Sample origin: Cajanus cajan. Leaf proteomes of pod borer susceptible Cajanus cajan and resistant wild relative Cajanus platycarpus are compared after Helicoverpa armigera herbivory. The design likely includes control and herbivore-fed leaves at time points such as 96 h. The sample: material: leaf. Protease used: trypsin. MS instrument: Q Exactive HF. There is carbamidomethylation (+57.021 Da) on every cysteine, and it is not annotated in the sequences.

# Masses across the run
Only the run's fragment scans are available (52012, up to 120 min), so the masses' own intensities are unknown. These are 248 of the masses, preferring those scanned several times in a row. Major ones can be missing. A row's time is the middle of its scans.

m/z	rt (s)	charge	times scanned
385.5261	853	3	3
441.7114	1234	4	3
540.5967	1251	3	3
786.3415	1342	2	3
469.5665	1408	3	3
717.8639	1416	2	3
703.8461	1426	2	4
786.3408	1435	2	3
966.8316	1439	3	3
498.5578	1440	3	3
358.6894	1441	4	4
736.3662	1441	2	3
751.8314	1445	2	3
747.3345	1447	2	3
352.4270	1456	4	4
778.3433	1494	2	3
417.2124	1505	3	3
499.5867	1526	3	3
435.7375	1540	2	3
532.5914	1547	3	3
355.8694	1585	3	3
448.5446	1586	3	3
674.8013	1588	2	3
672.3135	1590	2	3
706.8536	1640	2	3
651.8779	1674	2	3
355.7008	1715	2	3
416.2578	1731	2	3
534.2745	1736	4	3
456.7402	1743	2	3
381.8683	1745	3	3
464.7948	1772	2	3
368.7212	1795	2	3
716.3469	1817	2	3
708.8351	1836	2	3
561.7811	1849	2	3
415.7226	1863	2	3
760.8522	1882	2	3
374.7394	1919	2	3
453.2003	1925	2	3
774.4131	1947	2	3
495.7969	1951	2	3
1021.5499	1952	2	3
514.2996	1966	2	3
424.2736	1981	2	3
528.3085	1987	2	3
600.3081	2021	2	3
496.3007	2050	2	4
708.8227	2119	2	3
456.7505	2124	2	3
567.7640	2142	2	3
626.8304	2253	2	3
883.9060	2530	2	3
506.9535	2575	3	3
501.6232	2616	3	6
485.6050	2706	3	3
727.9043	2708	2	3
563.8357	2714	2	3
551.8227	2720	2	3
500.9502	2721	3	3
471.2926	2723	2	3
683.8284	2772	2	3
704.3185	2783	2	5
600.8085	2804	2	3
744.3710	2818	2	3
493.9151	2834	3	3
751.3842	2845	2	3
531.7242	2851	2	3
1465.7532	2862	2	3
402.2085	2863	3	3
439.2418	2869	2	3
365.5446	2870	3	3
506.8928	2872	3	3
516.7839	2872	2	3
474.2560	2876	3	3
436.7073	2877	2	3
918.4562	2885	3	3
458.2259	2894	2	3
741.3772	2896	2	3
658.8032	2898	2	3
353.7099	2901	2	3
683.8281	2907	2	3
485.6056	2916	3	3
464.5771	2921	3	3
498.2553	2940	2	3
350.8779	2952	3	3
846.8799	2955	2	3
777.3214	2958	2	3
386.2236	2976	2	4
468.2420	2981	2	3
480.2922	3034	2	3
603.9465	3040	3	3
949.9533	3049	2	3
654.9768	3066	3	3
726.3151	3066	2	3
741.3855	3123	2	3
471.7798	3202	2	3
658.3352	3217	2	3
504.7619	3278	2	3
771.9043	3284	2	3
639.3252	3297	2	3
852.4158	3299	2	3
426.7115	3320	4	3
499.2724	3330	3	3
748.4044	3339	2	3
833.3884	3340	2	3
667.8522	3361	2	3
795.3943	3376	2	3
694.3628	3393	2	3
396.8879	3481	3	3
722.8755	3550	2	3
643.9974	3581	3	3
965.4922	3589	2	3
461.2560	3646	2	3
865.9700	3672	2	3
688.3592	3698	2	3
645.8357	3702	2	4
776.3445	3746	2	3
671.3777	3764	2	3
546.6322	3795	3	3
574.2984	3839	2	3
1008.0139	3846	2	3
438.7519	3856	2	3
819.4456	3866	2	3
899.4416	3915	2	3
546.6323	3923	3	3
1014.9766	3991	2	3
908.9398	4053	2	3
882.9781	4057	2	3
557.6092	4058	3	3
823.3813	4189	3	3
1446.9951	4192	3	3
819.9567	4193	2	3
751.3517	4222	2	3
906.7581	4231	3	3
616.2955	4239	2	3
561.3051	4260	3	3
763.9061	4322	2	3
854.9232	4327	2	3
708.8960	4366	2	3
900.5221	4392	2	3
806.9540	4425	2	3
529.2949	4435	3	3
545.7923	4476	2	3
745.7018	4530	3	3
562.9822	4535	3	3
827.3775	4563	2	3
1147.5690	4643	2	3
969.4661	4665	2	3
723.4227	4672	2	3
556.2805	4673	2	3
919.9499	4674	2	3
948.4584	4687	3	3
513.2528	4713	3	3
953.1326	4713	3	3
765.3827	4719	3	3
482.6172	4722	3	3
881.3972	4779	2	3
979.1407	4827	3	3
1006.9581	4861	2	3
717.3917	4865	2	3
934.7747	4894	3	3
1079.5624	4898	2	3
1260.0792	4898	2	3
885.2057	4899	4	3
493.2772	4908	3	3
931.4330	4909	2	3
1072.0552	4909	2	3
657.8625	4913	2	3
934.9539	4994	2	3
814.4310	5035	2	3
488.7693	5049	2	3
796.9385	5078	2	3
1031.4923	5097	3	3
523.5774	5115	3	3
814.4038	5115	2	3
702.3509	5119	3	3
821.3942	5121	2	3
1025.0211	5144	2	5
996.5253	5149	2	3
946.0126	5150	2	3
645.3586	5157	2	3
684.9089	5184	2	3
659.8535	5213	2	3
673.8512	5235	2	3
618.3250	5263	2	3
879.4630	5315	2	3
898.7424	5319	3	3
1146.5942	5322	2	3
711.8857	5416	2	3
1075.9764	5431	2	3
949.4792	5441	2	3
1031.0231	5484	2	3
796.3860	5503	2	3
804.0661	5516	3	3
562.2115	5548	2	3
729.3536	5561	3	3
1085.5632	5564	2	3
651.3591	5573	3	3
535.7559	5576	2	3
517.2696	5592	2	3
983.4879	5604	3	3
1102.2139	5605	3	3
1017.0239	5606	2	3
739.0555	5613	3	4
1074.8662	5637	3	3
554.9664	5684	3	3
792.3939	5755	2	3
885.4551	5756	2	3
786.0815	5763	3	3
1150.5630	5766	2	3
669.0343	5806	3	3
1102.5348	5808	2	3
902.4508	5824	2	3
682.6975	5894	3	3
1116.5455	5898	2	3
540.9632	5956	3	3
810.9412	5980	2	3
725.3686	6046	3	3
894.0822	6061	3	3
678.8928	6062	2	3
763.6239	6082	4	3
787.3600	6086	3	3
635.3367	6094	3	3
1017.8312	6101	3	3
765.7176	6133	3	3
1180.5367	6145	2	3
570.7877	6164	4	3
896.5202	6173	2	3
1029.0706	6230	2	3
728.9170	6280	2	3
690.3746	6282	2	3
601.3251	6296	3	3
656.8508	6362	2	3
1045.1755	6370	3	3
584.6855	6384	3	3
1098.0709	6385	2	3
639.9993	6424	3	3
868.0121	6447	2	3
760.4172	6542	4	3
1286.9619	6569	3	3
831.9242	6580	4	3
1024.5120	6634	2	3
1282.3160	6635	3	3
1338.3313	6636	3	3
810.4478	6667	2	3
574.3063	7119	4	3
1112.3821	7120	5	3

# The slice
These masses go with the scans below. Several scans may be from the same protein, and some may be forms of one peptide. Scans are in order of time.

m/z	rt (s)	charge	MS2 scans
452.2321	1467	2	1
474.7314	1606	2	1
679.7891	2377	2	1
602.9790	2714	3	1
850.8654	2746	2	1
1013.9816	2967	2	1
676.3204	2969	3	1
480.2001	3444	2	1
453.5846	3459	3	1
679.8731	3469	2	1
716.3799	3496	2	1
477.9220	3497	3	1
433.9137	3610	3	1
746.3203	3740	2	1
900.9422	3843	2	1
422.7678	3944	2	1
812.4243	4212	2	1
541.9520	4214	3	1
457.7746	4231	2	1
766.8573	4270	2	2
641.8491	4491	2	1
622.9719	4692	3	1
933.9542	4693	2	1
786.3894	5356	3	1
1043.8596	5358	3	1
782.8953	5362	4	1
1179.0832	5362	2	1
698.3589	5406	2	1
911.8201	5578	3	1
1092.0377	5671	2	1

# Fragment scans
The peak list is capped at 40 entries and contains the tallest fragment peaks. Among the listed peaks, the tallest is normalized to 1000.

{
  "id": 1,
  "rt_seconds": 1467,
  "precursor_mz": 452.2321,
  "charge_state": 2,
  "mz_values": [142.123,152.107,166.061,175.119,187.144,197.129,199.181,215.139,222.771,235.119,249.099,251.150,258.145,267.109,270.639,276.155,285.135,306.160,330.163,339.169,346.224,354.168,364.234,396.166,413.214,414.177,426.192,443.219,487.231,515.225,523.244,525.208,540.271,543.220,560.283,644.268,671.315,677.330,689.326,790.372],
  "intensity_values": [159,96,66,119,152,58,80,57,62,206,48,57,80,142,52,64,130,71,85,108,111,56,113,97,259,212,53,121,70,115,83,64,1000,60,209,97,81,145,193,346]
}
Proposed sequence: LTEFHEK
How sure: 0.99
Marked peaks: {"y6": 790.372, "y3": 413.214, "int EFH": 414.177, "y4": 560.283, "y5": 689.326, "a2": 187.144, "int TEFH": 515.225, "int EFH-H2O": 396.166, "y5-H2O": 671.315, "y2-H2O": 258.145, "y2": 276.155, "int EFHE": 543.220, "b2-H2O": 197.129, "b2": 215.139}
Probable second peptide in the scan: LLHPHMR (2+), giving y1 175.119, y2 306.160, b3 364.234, y3 443.219, y4 540.271, y5 677.330

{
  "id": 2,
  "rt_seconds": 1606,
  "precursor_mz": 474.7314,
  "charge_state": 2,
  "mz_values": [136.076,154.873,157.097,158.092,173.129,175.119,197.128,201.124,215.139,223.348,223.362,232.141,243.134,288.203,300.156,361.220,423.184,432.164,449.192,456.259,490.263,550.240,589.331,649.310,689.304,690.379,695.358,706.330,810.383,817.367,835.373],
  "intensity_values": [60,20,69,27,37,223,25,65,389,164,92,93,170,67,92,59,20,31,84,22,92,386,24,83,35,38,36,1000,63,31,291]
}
Proposed sequence: LEGVTCNR
How sure: 0.99
Marked peaks: {"y6": 706.330, "a2": 215.139, "y4": 550.240, "y7": 835.373, "y1": 175.119, "b2": 243.134, "b3": 300.156, "y3": 449.192, "y5": 649.310, "int GV": 157.097, "int VT": 201.124, "int VT-CO": 173.129, "y6-NH3": 689.304, "y7-H2O": 817.367, "y3-NH3": 432.164, "y1-NH3": 158.092}

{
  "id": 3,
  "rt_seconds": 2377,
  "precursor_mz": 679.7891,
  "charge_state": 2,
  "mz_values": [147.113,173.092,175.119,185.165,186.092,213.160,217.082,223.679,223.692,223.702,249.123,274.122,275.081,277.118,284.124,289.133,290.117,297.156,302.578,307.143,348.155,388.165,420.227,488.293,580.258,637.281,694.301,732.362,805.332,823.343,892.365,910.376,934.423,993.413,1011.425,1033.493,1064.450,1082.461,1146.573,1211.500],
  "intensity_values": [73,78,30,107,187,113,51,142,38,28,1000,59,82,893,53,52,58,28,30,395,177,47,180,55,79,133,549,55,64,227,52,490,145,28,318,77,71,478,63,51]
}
Proposed sequence: FEATSEGGCLCK
How sure: 0.99
Marked peaks: {"a2": 249.123, "b2": 277.118, "y6": 694.301, "y8": 910.376, "y10": 1082.461, "y2": 307.143, "y9": 1011.425, "y7": 823.343, "y3": 420.227, "b3": 348.155, "y5": 637.281, "int GGC": 275.081, "y4": 580.258, "int AT": 173.092, "y1": 147.113, "y10-H2O": 1064.450, "y7-H2O": 805.332, "int CL": 274.122, "y2-NH3": 290.117, "y2-H2O": 289.133, "y8-H2O": 892.365, "y11": 1211.500, "int SE": 217.082, "int GGCL": 388.165, "y9-H2O": 993.413}

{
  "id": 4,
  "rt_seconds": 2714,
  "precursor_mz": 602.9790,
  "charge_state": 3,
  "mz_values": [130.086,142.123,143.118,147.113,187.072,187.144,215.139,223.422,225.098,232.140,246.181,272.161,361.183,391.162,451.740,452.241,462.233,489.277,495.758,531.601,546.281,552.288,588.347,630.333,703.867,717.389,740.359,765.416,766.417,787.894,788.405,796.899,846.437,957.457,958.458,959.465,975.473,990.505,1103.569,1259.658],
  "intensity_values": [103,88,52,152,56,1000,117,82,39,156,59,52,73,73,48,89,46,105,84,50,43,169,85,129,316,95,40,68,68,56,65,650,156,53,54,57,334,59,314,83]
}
Proposed sequence: TIGEFGVKEEEVKEGR
How sure: 0.99
Marked peaks: {"a2": 187.144, "y14 2+": 796.899, "y8": 975.473, "y12 2+": 703.867, "y9": 1103.569, "y9 2+": 552.288, "y7": 846.437, "y2": 232.140, "y11 2+": 630.333, "b2": 215.139, "y4": 489.277, "y6": 717.389, "y5": 588.347, "y11": 1259.658, "int GEFG": 391.162, "y3": 361.183, "b14 2+": 788.405, "y8-H2O 13C2": 959.465, "y14-H2O 2+": 787.894, "int GE": 187.072, "y8-H2O 13C": 958.458, "y8-H2O": 957.457, "b3": 272.161, "y14 3+": 531.601}

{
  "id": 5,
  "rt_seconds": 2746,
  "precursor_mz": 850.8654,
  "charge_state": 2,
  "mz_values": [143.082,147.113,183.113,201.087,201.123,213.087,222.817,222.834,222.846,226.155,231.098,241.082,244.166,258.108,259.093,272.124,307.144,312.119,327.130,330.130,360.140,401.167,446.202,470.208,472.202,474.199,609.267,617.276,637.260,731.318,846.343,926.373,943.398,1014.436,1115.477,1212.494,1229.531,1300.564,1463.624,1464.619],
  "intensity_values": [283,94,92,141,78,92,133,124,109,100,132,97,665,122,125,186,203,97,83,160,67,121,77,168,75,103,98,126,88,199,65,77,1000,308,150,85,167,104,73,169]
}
Proposed sequence: AAEEANTAPDNFYCK
How sure: 0.99
Marked peaks: {"y7": 943.398, "y8": 1014.436, "b2": 143.082, "y2": 307.144, "y5": 731.318, "b3": 272.124, "y3": 470.208, "y10": 1229.531, "int AEE": 330.130, "y9": 1115.477, "int AE": 201.087, "int EE-CO": 231.098, "y4": 617.276, "int EE": 259.093, "b4": 401.167, "y11": 1300.564, "int PDNF": 474.199, "int EE-H2O": 241.082, "int AEE-H2O": 312.119, "y1": 147.113, "int PD": 213.087, "int PDNFY": 637.260, "y10-NH3": 1212.494, "int PDN": 327.130, "y7-NH3": 926.373, "b5": 472.202, "y6": 846.343}

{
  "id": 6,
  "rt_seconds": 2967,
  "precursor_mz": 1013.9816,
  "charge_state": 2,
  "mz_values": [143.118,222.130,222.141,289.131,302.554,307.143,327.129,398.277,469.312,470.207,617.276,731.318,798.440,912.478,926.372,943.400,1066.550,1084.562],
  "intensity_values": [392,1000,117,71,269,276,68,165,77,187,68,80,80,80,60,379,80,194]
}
Against scan 5, the neutral mass is about 326.23 Da heavier. The peaks in common include scan 5's y2, y3, y4, y5 and y7. Moved by the same mass: scan 5's b2 to 469.312 (b5 here), b5 to 798.440 (b8 here).
Proposed sequence: AIK(+14.02)AAEEANTAPDNFYCK
How sure: 0.85
Marked peaks: {"y7": 943.400, "y2": 307.143, "b11": 1084.562, "y3": 470.207, "b4": 398.277, "b9": 912.478, "y5": 731.318, "b11-H2O": 1066.550, "b8": 798.440, "b5": 469.312, "y2-H2O": 289.131, "y4": 617.276, "int PDN": 327.129, "y7-NH3": 926.372}

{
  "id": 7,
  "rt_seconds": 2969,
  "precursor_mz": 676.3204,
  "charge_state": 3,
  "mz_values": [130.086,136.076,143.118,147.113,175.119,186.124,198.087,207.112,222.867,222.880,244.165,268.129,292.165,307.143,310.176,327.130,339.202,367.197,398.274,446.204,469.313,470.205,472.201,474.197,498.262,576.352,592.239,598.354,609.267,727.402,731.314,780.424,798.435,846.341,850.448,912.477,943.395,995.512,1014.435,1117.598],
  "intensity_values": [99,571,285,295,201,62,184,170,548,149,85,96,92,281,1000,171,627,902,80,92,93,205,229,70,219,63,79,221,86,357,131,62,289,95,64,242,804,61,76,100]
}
The same neutral mass as scan 6, in a different charge state and at about the same time. The peaks in common include that scan's b4, b5, b8, b9, y2, y3, y5 and y7.
Proposed sequence: AIK(+14.02)AAEEANTAPDNFYCK
How sure: 0.85
Marked peaks: {"y7": 943.395, "imm Y": 136.076, "b7": 727.402, "y1": 147.113, "b8": 798.435, "y2": 307.143, "b9": 912.477, "y7 2+": 472.201, "b6": 598.354, "b10-H2O 2+": 498.262, "y3": 470.205, "int PDN": 327.130, "y5": 731.314, "y1-NH3": 130.086, "y6": 846.341, "b5": 469.313, "b4": 398.274, "y8": 1014.435, "int PDNF": 474.197, "b8-H2O": 780.424, "b10-H2O": 995.512}

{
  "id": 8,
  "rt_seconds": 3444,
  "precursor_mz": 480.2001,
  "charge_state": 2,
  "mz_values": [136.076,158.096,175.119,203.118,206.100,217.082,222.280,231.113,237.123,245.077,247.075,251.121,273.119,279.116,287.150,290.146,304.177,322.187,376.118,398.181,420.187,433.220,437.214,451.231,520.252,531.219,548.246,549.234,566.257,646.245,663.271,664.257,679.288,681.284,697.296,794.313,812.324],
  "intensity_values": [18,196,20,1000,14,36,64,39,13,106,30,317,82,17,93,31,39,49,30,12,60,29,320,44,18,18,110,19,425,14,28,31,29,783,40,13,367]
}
Proposed sequence: FMDEFRD
How sure: 0.99
Marked peaks: {"y5": 681.284, "y4": 566.257, "y6": 812.324, "y3": 437.214, "a2": 251.121, "y4-H2O": 548.246, "int DE": 245.077, "y2-NH3": 273.119, "y3-NH3": 420.187, "int FR": 304.177, "int DE-CO": 217.082, "y2": 290.146, "y5-NH3": 664.257, "int MDE": 376.118, "int MD": 247.075, "int EFR": 433.220, "y5-H2O": 663.271, "y4-NH3": 549.234, "b2": 279.116, "y6-H2O": 794.313}

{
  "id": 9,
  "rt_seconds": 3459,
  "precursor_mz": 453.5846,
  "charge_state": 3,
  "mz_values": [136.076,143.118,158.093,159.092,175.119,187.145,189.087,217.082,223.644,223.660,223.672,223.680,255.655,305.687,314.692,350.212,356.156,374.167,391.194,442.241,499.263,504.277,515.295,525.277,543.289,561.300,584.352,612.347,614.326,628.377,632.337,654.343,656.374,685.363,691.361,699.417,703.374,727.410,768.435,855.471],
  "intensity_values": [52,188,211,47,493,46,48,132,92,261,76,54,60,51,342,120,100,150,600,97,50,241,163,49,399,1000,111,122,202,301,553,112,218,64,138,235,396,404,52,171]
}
Proposed sequence: GLRDTIAAGISER
How sure: 0.99
Marked peaks: {"y5": 561.300, "y3": 391.194, "y6": 632.337, "y1": 175.119, "b7": 727.410, "b5": 543.289, "y7": 703.374, "a6": 628.377, "y4": 504.277, "a7": 699.417, "b6": 656.374, "y1-NH3": 158.093, "y6-H2O": 614.326, "a2": 143.118, "b9": 855.471, "a5": 515.295, "y3-NH3": 374.167, "int DT": 217.082, "b4": 442.241, "y7-H2O": 685.363, "b5-H2O": 525.277, "int DT-CO": 189.087}

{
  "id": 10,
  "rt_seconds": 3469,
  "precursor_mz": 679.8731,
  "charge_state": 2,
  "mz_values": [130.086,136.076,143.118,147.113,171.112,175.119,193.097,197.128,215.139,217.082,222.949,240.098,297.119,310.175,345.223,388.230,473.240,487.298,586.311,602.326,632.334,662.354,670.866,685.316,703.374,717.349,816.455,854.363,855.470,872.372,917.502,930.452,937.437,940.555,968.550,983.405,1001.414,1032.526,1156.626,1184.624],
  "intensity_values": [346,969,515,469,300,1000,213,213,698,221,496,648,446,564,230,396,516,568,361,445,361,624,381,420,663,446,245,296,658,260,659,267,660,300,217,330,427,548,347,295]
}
Same neutral mass as scan 9, in a different charge state and at about the same time. Recurring here: that scan's b9, y1, y6 and y7.
Proposed sequence: GLRDTIAAGISER
How sure: 0.99
Marked peaks: {"y1": 175.119, "y7": 703.374, "y9": 917.502, "b9": 855.470, "y10": 1032.526, "a2": 143.118, "precursor-H2O 2+": 670.866, "y11-NH3 2+": 586.311, "y6": 632.334, "a12": 1156.626, "b2": 171.112, "a10": 940.555, "b12": 1184.624, "y8": 816.455, "b10": 968.550}
Probable second peptide in the scan: EDENRLDEVGYDDVGGVR (3+), giving y4 388.230, y5 487.298, y6 602.326, y7 717.349, b7 872.372, y9 937.437, b8 1001.414

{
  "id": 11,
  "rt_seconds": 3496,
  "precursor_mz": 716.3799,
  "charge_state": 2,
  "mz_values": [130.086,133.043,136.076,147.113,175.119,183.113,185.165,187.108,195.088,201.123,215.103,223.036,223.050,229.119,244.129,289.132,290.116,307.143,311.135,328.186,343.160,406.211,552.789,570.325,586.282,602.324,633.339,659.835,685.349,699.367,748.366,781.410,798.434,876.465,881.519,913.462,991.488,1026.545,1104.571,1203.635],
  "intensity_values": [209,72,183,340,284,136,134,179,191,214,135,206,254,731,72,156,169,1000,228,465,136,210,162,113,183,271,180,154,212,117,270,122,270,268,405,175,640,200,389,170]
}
Proposed sequence: IDVLDKDNLVCK
How sure: 0.99
Marked peaks: {"y2": 307.143, "b2": 229.119, "y8": 991.488, "b3": 328.186, "y9": 1104.571, "y1": 147.113, "y10 2+": 602.324, "y6": 748.366, "y7": 876.465, "a2": 201.123, "y3": 406.211, "y1-NH3": 130.086, "b9": 1026.545, "y5": 633.339, "int DV-CO": 187.108, "b8": 913.462, "y10": 1203.635, "y2-NH3": 290.116, "y9 2+": 552.789, "y2-H2O": 289.132, "y11 2+": 659.835, "int DNL": 343.160, "int DV": 215.103, "b7-H2O": 781.410, "imm C(cam)": 133.043, "int DK": 244.129}

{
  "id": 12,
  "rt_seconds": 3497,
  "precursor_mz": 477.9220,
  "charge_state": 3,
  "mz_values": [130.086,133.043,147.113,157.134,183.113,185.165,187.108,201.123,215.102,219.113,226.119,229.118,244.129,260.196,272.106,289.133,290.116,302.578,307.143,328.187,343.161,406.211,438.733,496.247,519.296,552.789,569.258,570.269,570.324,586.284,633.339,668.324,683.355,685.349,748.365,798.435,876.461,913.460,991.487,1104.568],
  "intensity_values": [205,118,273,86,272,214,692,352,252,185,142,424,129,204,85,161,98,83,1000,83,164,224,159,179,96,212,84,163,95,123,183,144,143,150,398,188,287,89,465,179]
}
Same neutral mass as scan 11, in a different charge state and at about the same time. Recurring here: that scan's y2, y3, y5, y6, y7, y8, y9 and y9 2+.
Proposed sequence: IDVLDKDNLVCK
How sure: 0.99
Marked peaks: {"y2": 307.143, "int DV-CO": 187.108, "y8": 991.487, "b2": 229.118, "y6": 748.365, "a2": 201.123, "y7": 876.461, "y1": 147.113, "int DV": 215.102, "y3": 406.211, "y9 2+": 552.789, "y1-NH3": 130.086, "y5": 633.339, "y9": 1104.568, "y8 2+": 496.247, "int DNL": 343.161, "y2-H2O": 289.133, "y7 2+": 438.733, "int DK": 244.129, "imm C(cam)": 133.043, "y2-NH3": 290.116, "y4": 519.296, "b8": 913.460, "b3": 328.187}

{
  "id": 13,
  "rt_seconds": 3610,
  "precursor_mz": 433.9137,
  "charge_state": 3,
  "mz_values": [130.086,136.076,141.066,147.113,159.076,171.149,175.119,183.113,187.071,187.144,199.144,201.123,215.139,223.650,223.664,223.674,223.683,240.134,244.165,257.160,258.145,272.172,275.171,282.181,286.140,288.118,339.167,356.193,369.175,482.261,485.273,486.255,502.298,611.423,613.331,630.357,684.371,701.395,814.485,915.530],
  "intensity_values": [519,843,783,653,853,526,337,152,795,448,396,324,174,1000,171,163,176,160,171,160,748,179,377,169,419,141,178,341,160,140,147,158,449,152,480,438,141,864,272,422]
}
Proposed sequence: GEVVTLAQNLQK
How sure: 0.99
Marked peaks: {"y6": 701.395, "a2": 159.076, "b2": 187.071, "a3": 258.145, "y1": 147.113, "int VV-CO": 171.149, "y1-NH3": 130.086, "y5-NH3": 613.331, "y4": 502.298, "int TL-CO": 187.144, "y5": 630.357, "y8": 915.530, "b3": 286.140, "int VV": 199.144, "y2": 275.171, "int QNL": 356.193, "int VT": 201.123, "y7": 814.485, "int TL": 215.139, "y2-H2O": 257.160, "b5": 486.255, "int VT-H2O": 183.113, "y4-NH3": 485.273, "y6-NH3": 684.371}

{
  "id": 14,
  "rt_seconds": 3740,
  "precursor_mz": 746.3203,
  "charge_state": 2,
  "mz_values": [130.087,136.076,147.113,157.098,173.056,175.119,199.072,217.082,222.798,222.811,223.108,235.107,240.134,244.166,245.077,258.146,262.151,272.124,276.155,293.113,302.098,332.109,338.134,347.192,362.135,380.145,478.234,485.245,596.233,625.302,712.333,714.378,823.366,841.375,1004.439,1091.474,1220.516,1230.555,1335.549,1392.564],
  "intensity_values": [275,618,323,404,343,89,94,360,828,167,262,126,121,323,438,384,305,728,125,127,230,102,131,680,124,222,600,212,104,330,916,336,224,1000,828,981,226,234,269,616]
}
Proposed sequence: VGDESYESFMAEK
How sure: 0.99
Marked peaks: {"y7": 841.375, "y9": 1091.474, "y6": 712.333, "y8": 1004.439, "b3": 272.124, "y3": 347.192, "imm Y": 136.076, "y12": 1392.564, "y4": 478.234, "int DE": 245.077, "b2": 157.098, "y2-H2O": 258.146, "int ES": 217.082, "int GD": 173.056, "y5": 625.302, "y1": 147.113, "y1-NH3": 130.087, "y11": 1335.549, "int GDE": 302.098, "y10": 1220.516, "y7-H2O": 823.366, "int ESY": 380.145, "int YE": 293.113, "int SF": 235.107, "y2": 276.155, "int ESY-H2O": 362.135, "int DES": 332.109, "int ES-H2O": 199.072}

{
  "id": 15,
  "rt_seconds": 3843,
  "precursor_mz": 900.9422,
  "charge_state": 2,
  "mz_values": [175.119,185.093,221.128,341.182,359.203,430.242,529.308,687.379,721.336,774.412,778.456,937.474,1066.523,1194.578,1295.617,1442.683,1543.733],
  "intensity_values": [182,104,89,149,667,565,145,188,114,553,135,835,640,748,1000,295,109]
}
Proposed sequence: GVTTFTQEYSSAVAPSR
How sure: 0.99
Marked peaks: {"y12": 1295.617, "y9": 937.474, "y11": 1194.578, "y3": 359.203, "y10": 1066.523, "y4": 430.242, "y8": 774.412, "b14": 1442.683, "y7": 687.379, "y1": 175.119, "b4-H2O": 341.182, "y5": 529.308, "y14": 1543.733, "int PS": 185.093}

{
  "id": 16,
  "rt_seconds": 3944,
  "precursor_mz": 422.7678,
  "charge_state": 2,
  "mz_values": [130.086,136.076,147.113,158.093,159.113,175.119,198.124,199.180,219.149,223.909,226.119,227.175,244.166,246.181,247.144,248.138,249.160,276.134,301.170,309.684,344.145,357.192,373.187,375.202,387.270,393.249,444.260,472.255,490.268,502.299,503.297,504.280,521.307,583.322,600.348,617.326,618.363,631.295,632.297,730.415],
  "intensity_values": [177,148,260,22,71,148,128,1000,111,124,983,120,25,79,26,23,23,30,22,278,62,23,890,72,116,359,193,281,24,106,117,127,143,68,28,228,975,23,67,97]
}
Proposed sequence: LLPQFVK
How sure: 0.98
Marked peaks: {"a2": 199.180, "int PQ": 226.119, "y5": 618.363, "int PQF": 373.187, "y3": 393.249, "int PQFV": 472.255, "y5 2+": 309.684, "y1": 147.113, "y1-NH3": 130.086, "y4": 521.307, "int PQ-CO": 198.124, "y4-NH3": 504.280, "b2": 227.175, "y4-H2O": 503.297, "int FV-CO": 219.149, "y2": 246.181, "int QFV": 375.202, "int QF": 276.134, "int FV": 247.144, "int QF-CO": 248.138, "y5-NH3 2+": 301.170}

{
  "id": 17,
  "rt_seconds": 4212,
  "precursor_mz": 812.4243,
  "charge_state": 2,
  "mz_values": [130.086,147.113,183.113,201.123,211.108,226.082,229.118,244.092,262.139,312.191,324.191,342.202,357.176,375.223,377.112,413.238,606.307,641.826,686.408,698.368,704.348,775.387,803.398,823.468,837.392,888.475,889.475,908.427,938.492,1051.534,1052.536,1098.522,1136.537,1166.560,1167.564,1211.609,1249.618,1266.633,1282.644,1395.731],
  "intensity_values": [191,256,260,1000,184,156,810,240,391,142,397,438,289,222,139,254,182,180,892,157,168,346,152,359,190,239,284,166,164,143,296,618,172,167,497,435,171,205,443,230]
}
Proposed sequence: EVLALCDHPTILDK
How sure: 0.99
Marked peaks: {"a2": 201.123, "y6": 686.408, "b2": 229.118, "y9": 1098.522, "y11": 1282.644, "b3": 342.202, "y10": 1211.609, "b3-H2O": 324.191, "y2": 262.139, "y7": 823.468, "y1": 147.113, "b4": 413.238, "y12": 1395.731, "y3": 375.223, "y1-NH3": 130.086, "b2-H2O": 211.108, "y10 2+": 606.307, "y11 2+": 641.826, "b10": 1136.537, "b11": 1249.618, "y8": 938.492, "y12 2+": 698.368, "int PTI": 312.191}

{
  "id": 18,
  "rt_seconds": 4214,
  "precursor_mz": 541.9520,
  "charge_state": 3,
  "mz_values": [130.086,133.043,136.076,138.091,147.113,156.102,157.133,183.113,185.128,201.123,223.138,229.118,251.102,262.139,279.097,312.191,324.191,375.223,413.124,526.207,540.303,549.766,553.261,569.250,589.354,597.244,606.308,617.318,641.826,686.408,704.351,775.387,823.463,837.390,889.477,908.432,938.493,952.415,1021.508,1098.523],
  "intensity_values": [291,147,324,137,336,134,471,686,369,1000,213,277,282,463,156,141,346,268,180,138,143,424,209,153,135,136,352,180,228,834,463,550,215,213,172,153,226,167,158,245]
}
The same neutral mass as scan 17, in a different charge state and at about the same time. Recurring here: that scan's y2, y3, y6, y7, y8, y9, y10 2+ and y11 2+.
Proposed sequence: EVLALCDHPTILDK
How sure: 0.99
Marked peaks: {"a2": 201.123, "y6": 686.408, "int LA-CO": 157.133, "y2": 262.139, "y9 2+": 549.766, "int LA": 185.128, "y10 2+": 606.308, "b3-H2O": 324.191, "y1": 147.113, "y1-NH3": 130.086, "b2": 229.118, "y3": 375.223, "y9": 1098.523, "y11 2+": 641.826, "y8": 938.493, "y7": 823.463, "int CDH": 413.124, "imm C(cam)": 133.043, "int PTILD": 540.303, "int PTI": 312.191, "int LCDH": 526.207, "y5": 589.354}

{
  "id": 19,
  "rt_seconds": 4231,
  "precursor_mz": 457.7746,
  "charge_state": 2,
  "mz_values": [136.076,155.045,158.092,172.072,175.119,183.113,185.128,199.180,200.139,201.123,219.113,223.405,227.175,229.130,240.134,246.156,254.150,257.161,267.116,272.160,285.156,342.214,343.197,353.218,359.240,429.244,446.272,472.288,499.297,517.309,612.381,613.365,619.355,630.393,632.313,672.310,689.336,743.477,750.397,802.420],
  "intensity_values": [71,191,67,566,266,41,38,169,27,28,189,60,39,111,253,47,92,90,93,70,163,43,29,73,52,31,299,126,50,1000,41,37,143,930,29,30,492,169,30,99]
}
Proposed sequence: GNILASLAR
How sure: 0.99
Marked peaks: {"y5": 517.309, "y6": 630.393, "b2": 172.072, "y4": 446.272, "y1": 175.119, "b2-NH3": 155.045, "int IL-CO": 199.180, "y7": 743.477, "b3": 285.156, "y2-NH3": 229.130, "int LAS-H2O": 254.150, "a3": 257.161, "int LAS": 272.160, "y1-NH3": 158.092, "y3": 359.240, "y5-H2O": 499.297, "y2": 246.156, "y3-NH3": 342.214, "int SL-H2O": 183.113, "y6-H2O": 612.381, "int IL": 227.175, "int LA": 185.128, "y6-NH3": 613.365, "y4-NH3": 429.244, "int ASLA": 343.197, "int SL": 201.123}

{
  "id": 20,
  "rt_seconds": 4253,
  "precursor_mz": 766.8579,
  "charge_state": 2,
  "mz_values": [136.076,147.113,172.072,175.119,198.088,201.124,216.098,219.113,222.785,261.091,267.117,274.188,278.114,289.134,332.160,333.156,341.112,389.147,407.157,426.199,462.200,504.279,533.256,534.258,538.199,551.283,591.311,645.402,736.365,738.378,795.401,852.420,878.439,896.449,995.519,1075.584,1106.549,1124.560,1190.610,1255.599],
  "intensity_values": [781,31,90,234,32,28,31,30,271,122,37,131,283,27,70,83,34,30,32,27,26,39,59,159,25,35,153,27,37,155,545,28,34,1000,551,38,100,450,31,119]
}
Proposed sequence: GGYMEVTGFSTEVR
How sure: 0.99
Marked peaks: {"y8": 896.449, "imm Y": 136.076, "y9": 995.519, "y7": 795.401, "y10": 1124.560, "b3": 278.114, "y1": 175.119, "y6": 738.378, "y5": 591.311, "y2": 274.188, "int ME": 261.091, "y11": 1255.599, "y10-H2O": 1106.549, "y4": 504.279, "y8-H2O": 878.439, "int VT": 201.124, "b5": 538.199}

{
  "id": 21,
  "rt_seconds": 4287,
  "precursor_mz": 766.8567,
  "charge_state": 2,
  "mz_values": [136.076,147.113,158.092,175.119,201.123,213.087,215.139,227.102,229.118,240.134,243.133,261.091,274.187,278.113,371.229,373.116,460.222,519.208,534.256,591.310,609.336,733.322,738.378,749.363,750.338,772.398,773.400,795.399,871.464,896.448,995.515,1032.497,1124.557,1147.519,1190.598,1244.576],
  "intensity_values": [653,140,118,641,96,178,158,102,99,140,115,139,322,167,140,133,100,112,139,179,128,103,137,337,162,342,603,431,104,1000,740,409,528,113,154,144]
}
The same precursor as scan 20. Shared peaks include scan 20's y1, y2, y5, y6, y7, y8, y9 and y10.
Proposed sequence: GGYMEVTGFSTEVR
How sure: 0.99
Marked peaks: {"y8": 896.448, "y9": 995.515, "imm Y": 136.076, "y1": 175.119, "y10": 1124.557, "y7": 795.399, "y2": 274.187, "y5": 591.310, "b3": 278.113, "int ME": 261.091, "y6": 738.378, "y1-NH3": 158.092, "int EV": 229.118, "int VT": 201.123}

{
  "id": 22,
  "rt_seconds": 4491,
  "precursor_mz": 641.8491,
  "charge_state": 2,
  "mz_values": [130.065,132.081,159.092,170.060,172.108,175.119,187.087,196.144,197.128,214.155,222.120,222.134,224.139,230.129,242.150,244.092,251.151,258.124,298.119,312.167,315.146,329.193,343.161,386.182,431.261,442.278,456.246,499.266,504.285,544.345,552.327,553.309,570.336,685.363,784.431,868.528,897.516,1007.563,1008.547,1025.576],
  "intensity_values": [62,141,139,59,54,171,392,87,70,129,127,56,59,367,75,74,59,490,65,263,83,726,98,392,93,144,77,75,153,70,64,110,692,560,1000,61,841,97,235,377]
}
Proposed sequence: AWQIVDQIPGR
How sure: 0.99
Marked peaks: {"y7": 784.431, "y8": 897.516, "y3": 329.193, "y5": 570.336, "y6": 685.363, "b2": 258.124, "b3": 386.182, "y9": 1025.576, "a2": 230.129, "y3-NH3": 312.167, "y9-NH3": 1008.547, "y1": 175.119, "y9-H2O 2+": 504.285, "y4": 442.278, "imm W": 159.092, "int QI-CO": 214.155, "y5-NH3": 553.309, "int VDQ": 343.161, "y9-H2O": 1007.563, "int WQ": 315.146, "int QIVD": 456.246, "b4": 499.266, "int QI": 242.150, "int DQ": 244.092}

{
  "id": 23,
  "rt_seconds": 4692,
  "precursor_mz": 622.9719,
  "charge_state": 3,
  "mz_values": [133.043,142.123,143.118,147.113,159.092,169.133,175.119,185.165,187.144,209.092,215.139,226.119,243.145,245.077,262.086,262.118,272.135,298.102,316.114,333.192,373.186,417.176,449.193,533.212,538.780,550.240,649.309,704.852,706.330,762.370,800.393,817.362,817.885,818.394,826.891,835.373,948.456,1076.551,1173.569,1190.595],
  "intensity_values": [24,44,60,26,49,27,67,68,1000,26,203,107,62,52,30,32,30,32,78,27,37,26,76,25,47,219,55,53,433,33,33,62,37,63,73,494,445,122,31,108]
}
Against scan 2, this peptide measures about 918.45 Da heavier. Shared peaks include that scan's y1, y3, y4, y5, y6 and y7.
Proposed sequence: TLEDAFNKLEGVTCNR
How sure: 0.99
Marked peaks: {"a2": 187.144, "y7": 835.373, "y8": 948.456, "y6": 706.330, "y4": 550.240, "b2": 215.139, "y9": 1076.551, "y10": 1190.595, "int EDA": 316.114, "y3": 449.193, "y14 2+": 826.891, "y1": 175.119, "y14-H2O 2+ 13C": 818.394, "y7-H2O": 817.362, "int NK": 243.145, "y5": 649.309, "y12 2+": 704.852, "int ED": 245.077, "y9 2+": 538.780, "y14-H2O 2+": 817.885, "y13 2+": 762.370, "int EDA-H2O": 298.102, "int FN": 262.118, "y10-NH3": 1173.569, "int TC": 262.086, "y2-NH3": 272.135, "y4-NH3": 533.212, "imm C(cam)": 133.043}

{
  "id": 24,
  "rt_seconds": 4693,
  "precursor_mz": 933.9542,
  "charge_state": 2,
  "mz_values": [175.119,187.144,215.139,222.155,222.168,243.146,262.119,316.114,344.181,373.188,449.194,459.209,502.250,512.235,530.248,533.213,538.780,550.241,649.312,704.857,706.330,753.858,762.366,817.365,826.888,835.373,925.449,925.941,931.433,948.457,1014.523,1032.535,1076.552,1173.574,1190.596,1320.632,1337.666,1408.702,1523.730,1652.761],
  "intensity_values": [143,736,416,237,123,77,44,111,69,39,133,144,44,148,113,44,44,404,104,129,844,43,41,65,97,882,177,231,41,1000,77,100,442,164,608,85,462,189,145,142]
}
Same neutral mass as scan 23, in a different charge state and at about the same time. Recurring here: scan 23's y7, y8, y9, y9 2+, y10, y12 2+, y13 2+ and y14 2+.
Proposed sequence: TLEDAFNKLEGVTCNR
How sure: 0.99
Marked peaks: {"y8": 948.457, "y7": 835.373, "y6": 706.330, "a2": 187.144, "y10": 1190.596, "y11": 1337.666, "y9": 1076.552, "b2": 215.139, "y4": 550.241, "y12": 1408.702, "precursor-NH3 2+": 925.449, "y10-NH3": 1173.574, "b5-H2O": 512.235, "y13": 1523.730, "b4": 459.209, "y1": 175.119, "y14": 1652.761, "y3": 449.194, "y12 2+": 704.857, "b5": 530.248, "int EDA": 316.114, "y5": 649.312, "b9": 1032.535, "y14 2+": 826.888, "y11-NH3": 1320.632, "b9-H2O": 1014.523, "int NK": 243.146, "b3": 344.181, "y7-H2O": 817.365, "y9 2+": 538.780, "int FN": 262.119, "a5": 502.250, "y4-NH3": 533.213, "y13-NH3 2+": 753.858, "y13 2+": 762.366, "y8-NH3": 931.433}

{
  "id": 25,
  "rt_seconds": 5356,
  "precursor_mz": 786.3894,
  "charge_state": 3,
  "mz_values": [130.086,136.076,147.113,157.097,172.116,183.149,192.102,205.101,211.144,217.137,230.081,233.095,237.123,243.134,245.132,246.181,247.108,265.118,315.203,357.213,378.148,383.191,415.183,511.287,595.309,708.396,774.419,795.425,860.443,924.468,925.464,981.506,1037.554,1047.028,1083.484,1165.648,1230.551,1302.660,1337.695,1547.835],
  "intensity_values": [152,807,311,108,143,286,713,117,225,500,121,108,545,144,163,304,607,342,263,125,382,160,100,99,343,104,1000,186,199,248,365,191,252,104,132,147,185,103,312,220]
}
Proposed sequence: YTMIEGDPLGDKLESIGYEVK
How sure: 0.99
Marked peaks: {"y14 2+": 774.419, "imm Y": 136.076, "b2-H2O": 247.108, "a2": 237.123, "int MI-CO": 217.137, "b3-H2O": 378.148, "y5": 595.309, "b2": 265.118, "y12": 1337.695, "y1": 147.113, "y2": 246.181, "int PL-CO": 183.149, "y9": 1037.554, "y8": 924.468, "int PL": 211.144, "y14": 1547.835, "y16 2+": 860.443, "y18 2+": 981.506, "y7": 795.425, "int MI": 245.132, "int GDPL": 383.191, "y1-NH3": 130.086, "y10": 1165.648, "int IE": 243.134, "y3-H2O": 357.213, "int TM-CO": 205.101, "int TM": 233.095, "y6": 708.396, "y19 2+": 1047.028, "int IEGD": 415.183, "int PLGDK": 511.287}

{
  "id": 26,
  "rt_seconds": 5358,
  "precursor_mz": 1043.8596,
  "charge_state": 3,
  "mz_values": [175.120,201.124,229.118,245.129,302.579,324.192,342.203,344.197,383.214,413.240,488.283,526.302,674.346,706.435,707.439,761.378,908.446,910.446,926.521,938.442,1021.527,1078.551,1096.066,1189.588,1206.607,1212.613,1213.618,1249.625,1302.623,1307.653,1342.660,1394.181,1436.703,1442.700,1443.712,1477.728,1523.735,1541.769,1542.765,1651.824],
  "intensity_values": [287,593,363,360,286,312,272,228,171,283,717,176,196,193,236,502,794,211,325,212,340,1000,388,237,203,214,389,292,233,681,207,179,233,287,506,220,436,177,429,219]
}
Proposed sequence: EVLALCDHPTILDKSETQGLFSADAIER as its M+1 isotope
How sure: 0.99
Marked peaks: {"y10": 1078.551, "y8": 908.446, "y4": 488.283, "y12": 1307.653, "a2": 201.124, "y7": 761.378, "y14": 1523.735, "y20 2+": 1096.066, "b2": 229.118, "y9": 1021.527, "b3-H2O": 324.192, "b11": 1249.625, "y1": 175.120, "b4": 413.240, "b3": 342.203, "y11-NH3": 1189.588, "y13": 1436.703, "b13": 1477.728, "y15": 1651.824, "b8": 938.442, "a8": 910.446, "y11": 1206.607, "y6": 674.346, "y25 2+": 1394.181}

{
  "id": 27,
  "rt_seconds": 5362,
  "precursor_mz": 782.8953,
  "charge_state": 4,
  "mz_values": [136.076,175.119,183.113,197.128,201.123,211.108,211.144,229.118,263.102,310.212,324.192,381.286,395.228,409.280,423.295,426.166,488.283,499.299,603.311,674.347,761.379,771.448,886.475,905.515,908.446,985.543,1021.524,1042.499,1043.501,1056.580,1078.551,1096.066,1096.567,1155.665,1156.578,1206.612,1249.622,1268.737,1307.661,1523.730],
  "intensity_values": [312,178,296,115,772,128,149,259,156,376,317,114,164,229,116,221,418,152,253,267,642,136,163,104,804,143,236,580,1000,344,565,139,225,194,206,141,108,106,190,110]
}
Proposed sequence: EVLALCDHPTILDKSETQGLFSADAIER
How sure: 0.99
Marked peaks: {"y8": 908.446, "a2": 201.123, "y7": 761.379, "y10": 1078.551, "y4": 488.283, "b3-H2O": 324.192, "y6": 674.347, "b2": 229.118, "y5": 603.311, "y9": 1021.524, "y20 2+ 13C": 1096.567, "y12": 1307.661, "y1": 175.119, "b4-H2O": 395.228, "y11": 1206.612, "y20 2+": 1096.066, "b2-H2O": 211.108, "y14": 1523.730, "b11": 1249.622}
Probable second peptide in the scan: FDYILTQQALVAVDSGKPINR (3+), giving b2 263.102, b3 426.166, y4 499.299, y7 771.448, y8 886.475, y9 985.543, y10 1056.580, y12 1268.737

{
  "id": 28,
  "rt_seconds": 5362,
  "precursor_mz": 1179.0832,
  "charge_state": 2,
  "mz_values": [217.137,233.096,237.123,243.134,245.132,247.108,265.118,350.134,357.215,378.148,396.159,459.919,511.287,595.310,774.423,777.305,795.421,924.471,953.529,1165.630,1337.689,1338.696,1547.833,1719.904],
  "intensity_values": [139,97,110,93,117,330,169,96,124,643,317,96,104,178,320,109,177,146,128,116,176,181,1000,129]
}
Same neutral mass as scan 25, at another charge and at about the same time. Recurring here: scan 25's b2, y5, y7, y8, y10, y12, y14 and y14 2+.
Proposed sequence: YTMIEGDPLGDKLESIGYEVK
How sure: 0.90
Marked peaks: {"y14": 1547.833, "b3-H2O": 378.148, "b2-H2O": 247.108, "y14 2+": 774.423, "b3": 396.159, "y12 13C": 1338.696, "y5": 595.310, "y7": 795.421, "y12": 1337.689, "b2": 265.118, "y8": 924.471, "int MI-CO": 217.137, "y16": 1719.904, "y3-H2O": 357.215, "int MI": 245.132, "y10": 1165.630, "a2": 237.123, "int PLGDK": 511.287, "int TM": 233.096, "int GYE": 350.134, "int IE": 243.134}

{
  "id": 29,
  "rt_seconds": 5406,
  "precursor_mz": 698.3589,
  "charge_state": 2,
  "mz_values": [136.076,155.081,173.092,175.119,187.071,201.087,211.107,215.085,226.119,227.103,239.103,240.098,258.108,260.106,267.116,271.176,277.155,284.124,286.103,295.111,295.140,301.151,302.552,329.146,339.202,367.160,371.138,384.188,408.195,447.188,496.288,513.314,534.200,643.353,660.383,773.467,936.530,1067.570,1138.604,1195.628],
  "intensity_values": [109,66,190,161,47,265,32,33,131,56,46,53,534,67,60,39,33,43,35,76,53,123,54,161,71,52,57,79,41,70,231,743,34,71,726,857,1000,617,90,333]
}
Proposed sequence: AEGAMYLFPQIR
How sure: 0.99
Marked peaks: {"y7": 936.530, "y6": 773.467, "y4": 513.314, "y5": 660.383, "y8": 1067.570, "b3": 258.108, "y10": 1195.628, "b2": 201.087, "y4-NH3": 496.288, "a2": 173.092, "b4": 329.146, "y1": 175.119, "int PQ": 226.119, "a4": 301.151, "imm Y": 136.076, "y9": 1138.604, "int MY": 295.111, "y5-NH3": 643.353, "int PQI": 339.202, "int GAM": 260.106, "int MY-CO": 267.116, "b3-H2O": 240.098, "int EG": 187.071, "int MYL": 408.195, "y2-NH3": 271.176, "int YL": 277.155}

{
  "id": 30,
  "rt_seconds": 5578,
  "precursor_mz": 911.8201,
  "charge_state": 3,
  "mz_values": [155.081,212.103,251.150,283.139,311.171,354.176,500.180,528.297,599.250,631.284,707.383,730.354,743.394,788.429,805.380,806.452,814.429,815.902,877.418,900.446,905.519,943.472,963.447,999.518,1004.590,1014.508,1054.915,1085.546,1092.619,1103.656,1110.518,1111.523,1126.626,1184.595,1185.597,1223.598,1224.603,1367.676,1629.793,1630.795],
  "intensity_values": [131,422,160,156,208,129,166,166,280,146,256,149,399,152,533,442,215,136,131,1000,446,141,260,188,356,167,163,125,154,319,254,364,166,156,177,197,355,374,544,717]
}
Proposed sequence: HLLNATGVVVVPGSGFGQVPGTWHFR as its M+1 isotope
How sure: 0.90
Marked peaks: {"y7": 900.446, "y15 13C": 1630.795, "y15": 1629.793, "b9": 905.519, "b8": 806.452, "b10": 1004.590, "b11": 1103.656, "b7": 707.383, "y8": 999.518, "y10 13C": 1185.597, "b2": 251.150, "y10": 1184.595}

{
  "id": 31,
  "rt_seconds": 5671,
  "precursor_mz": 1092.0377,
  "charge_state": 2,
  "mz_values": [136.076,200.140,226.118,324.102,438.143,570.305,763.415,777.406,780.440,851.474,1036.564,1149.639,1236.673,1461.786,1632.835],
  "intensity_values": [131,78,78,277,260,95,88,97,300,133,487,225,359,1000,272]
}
Proposed sequence: YCNIGNPQSLGQAPITFFR
How sure: 0.99
Marked peaks: {"y13": 1461.786, "y9": 1036.564, "y11": 1236.673, "y6": 780.440, "b2": 324.102, "y15": 1632.835, "b3": 438.143, "y10": 1149.639, "y7": 851.474, "imm Y": 136.076, "y4": 570.305, "y6-NH3": 763.415, "int PQ": 226.118}

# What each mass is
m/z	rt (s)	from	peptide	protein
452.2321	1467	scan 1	LTEFHEK	Alanine aminotransferase 1 (A0A151RM93)
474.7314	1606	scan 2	LEGVTCNR	Alanine aminotransferase 1 (A0A151RM93)
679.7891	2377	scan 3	FEATSEGGCLCK	Bet v I/Major latex protein domain-containing protein (A0A151STQ2)
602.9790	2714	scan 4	TIGEFGVKEEEVKEGR	Bet v I/Major latex protein domain-containing protein (A0A151STQ2)
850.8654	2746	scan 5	AAEEANTAPDNFYCK	Alanine aminotransferase 1 (A0A151RM93)
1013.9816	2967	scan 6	AIK(+14.02)AAEEANTAPDNFYCK	Alanine aminotransferase 1 (A0A151RM93)
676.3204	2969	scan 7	AIK(+14.02)AAEEANTAPDNFYCK	Alanine aminotransferase 1 (A0A151RM93)
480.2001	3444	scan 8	FMDEFRD	Alanine aminotransferase 1 (A0A151RM93)
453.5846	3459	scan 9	GLRDTIAAGISER	Alanine aminotransferase 1 (A0A151RM93)
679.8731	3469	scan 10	GLRDTIAAGISER	Alanine aminotransferase 1 (A0A151RM93)
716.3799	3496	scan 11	IDVLDKDNLVCK	Bet v I/Major latex protein domain-containing protein (A0A151STQ2)
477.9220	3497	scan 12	IDVLDKDNLVCK	Bet v I/Major latex protein domain-containing protein (A0A151STQ2)
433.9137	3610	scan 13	GEVVTLAQNLQK	Alanine aminotransferase 1 (A0A151RM93)
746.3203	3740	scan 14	VGDESYESFMAEK	Alanine aminotransferase 1 (A0A151RM93)
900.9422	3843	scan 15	GVTTFTQEYSSAVAPSR	Bet v I/Major latex protein domain-containing protein (A0A151STQ2)
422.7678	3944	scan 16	LLPQFVK	Bet v I/Major latex protein domain-containing protein (A0A151STQ2)
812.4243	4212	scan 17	EVLALCDHPTILDK	Alanine aminotransferase 1 (A0A151RM93)
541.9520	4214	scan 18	EVLALCDHPTILDK	Alanine aminotransferase 1 (A0A151RM93)
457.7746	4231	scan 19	GNILASLAR	Alanine aminotransferase 1 (A0A151RM93)
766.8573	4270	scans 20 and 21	GGYMEVTGFSTEVR	Alanine aminotransferase 1 (A0A151RM93)
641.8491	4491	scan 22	AWQIVDQIPGR	Alanine aminotransferase 1 (A0A151RM93)
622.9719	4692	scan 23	TLEDAFNKLEGVTCNR	Alanine aminotransferase 1 (A0A151RM93)
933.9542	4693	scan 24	TLEDAFNKLEGVTCNR	Alanine aminotransferase 1 (A0A151RM93)
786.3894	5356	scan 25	YTMIEGDPLGDKLESIGYEVK	Bet v I/Major latex protein domain-containing protein (A0A151STQ2)
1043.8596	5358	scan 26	EVLALCDHPTILDKSETQGLFSADAIER as its M+1 isotope	Alanine aminotransferase 1 (A0A151RM93)
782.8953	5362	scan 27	EVLALCDHPTILDKSETQGLFSADAIER	Alanine aminotransferase 1 (A0A151RM93)
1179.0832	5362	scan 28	YTMIEGDPLGDKLESIGYEVK	Bet v I/Major latex protein domain-containing protein (A0A151STQ2)
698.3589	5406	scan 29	AEGAMYLFPQIR	Alanine aminotransferase 1 (A0A151RM93)
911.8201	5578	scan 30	HLLNATGVVVVPGSGFGQVPGTWHFR as its M+1 isotope	Alanine aminotransferase 1 (A0A151RM93)
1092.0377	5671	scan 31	YCNIGNPQSLGQAPITFFR	Alanine aminotransferase 1 (A0A151RM93)

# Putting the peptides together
- Scans 1, 2, 5, 6, 7, 8, 9, 10, 13, 14, 17, 18, 19, 20, 21, 22, 23, 24, 26, 27, 29, 30 and 31: 17 peptides of Alanine aminotransferase 1 (KK1_034906, A0A151RM93). These scans cover residues 66-77, 93-150, 163-175, 311-324, 354-375, 379-406, 411-454 and 471-484 of its 484 residues.
- Scans 3, 4, 11, 12, 15, 16, 25 and 28: 6 peptides of Bet v I/Major latex protein domain-containing protein (KK1_004433, A0A151STQ2). These scans cover residues 2-18, 34-40, 72-116 and 123-138 of its 160 residues.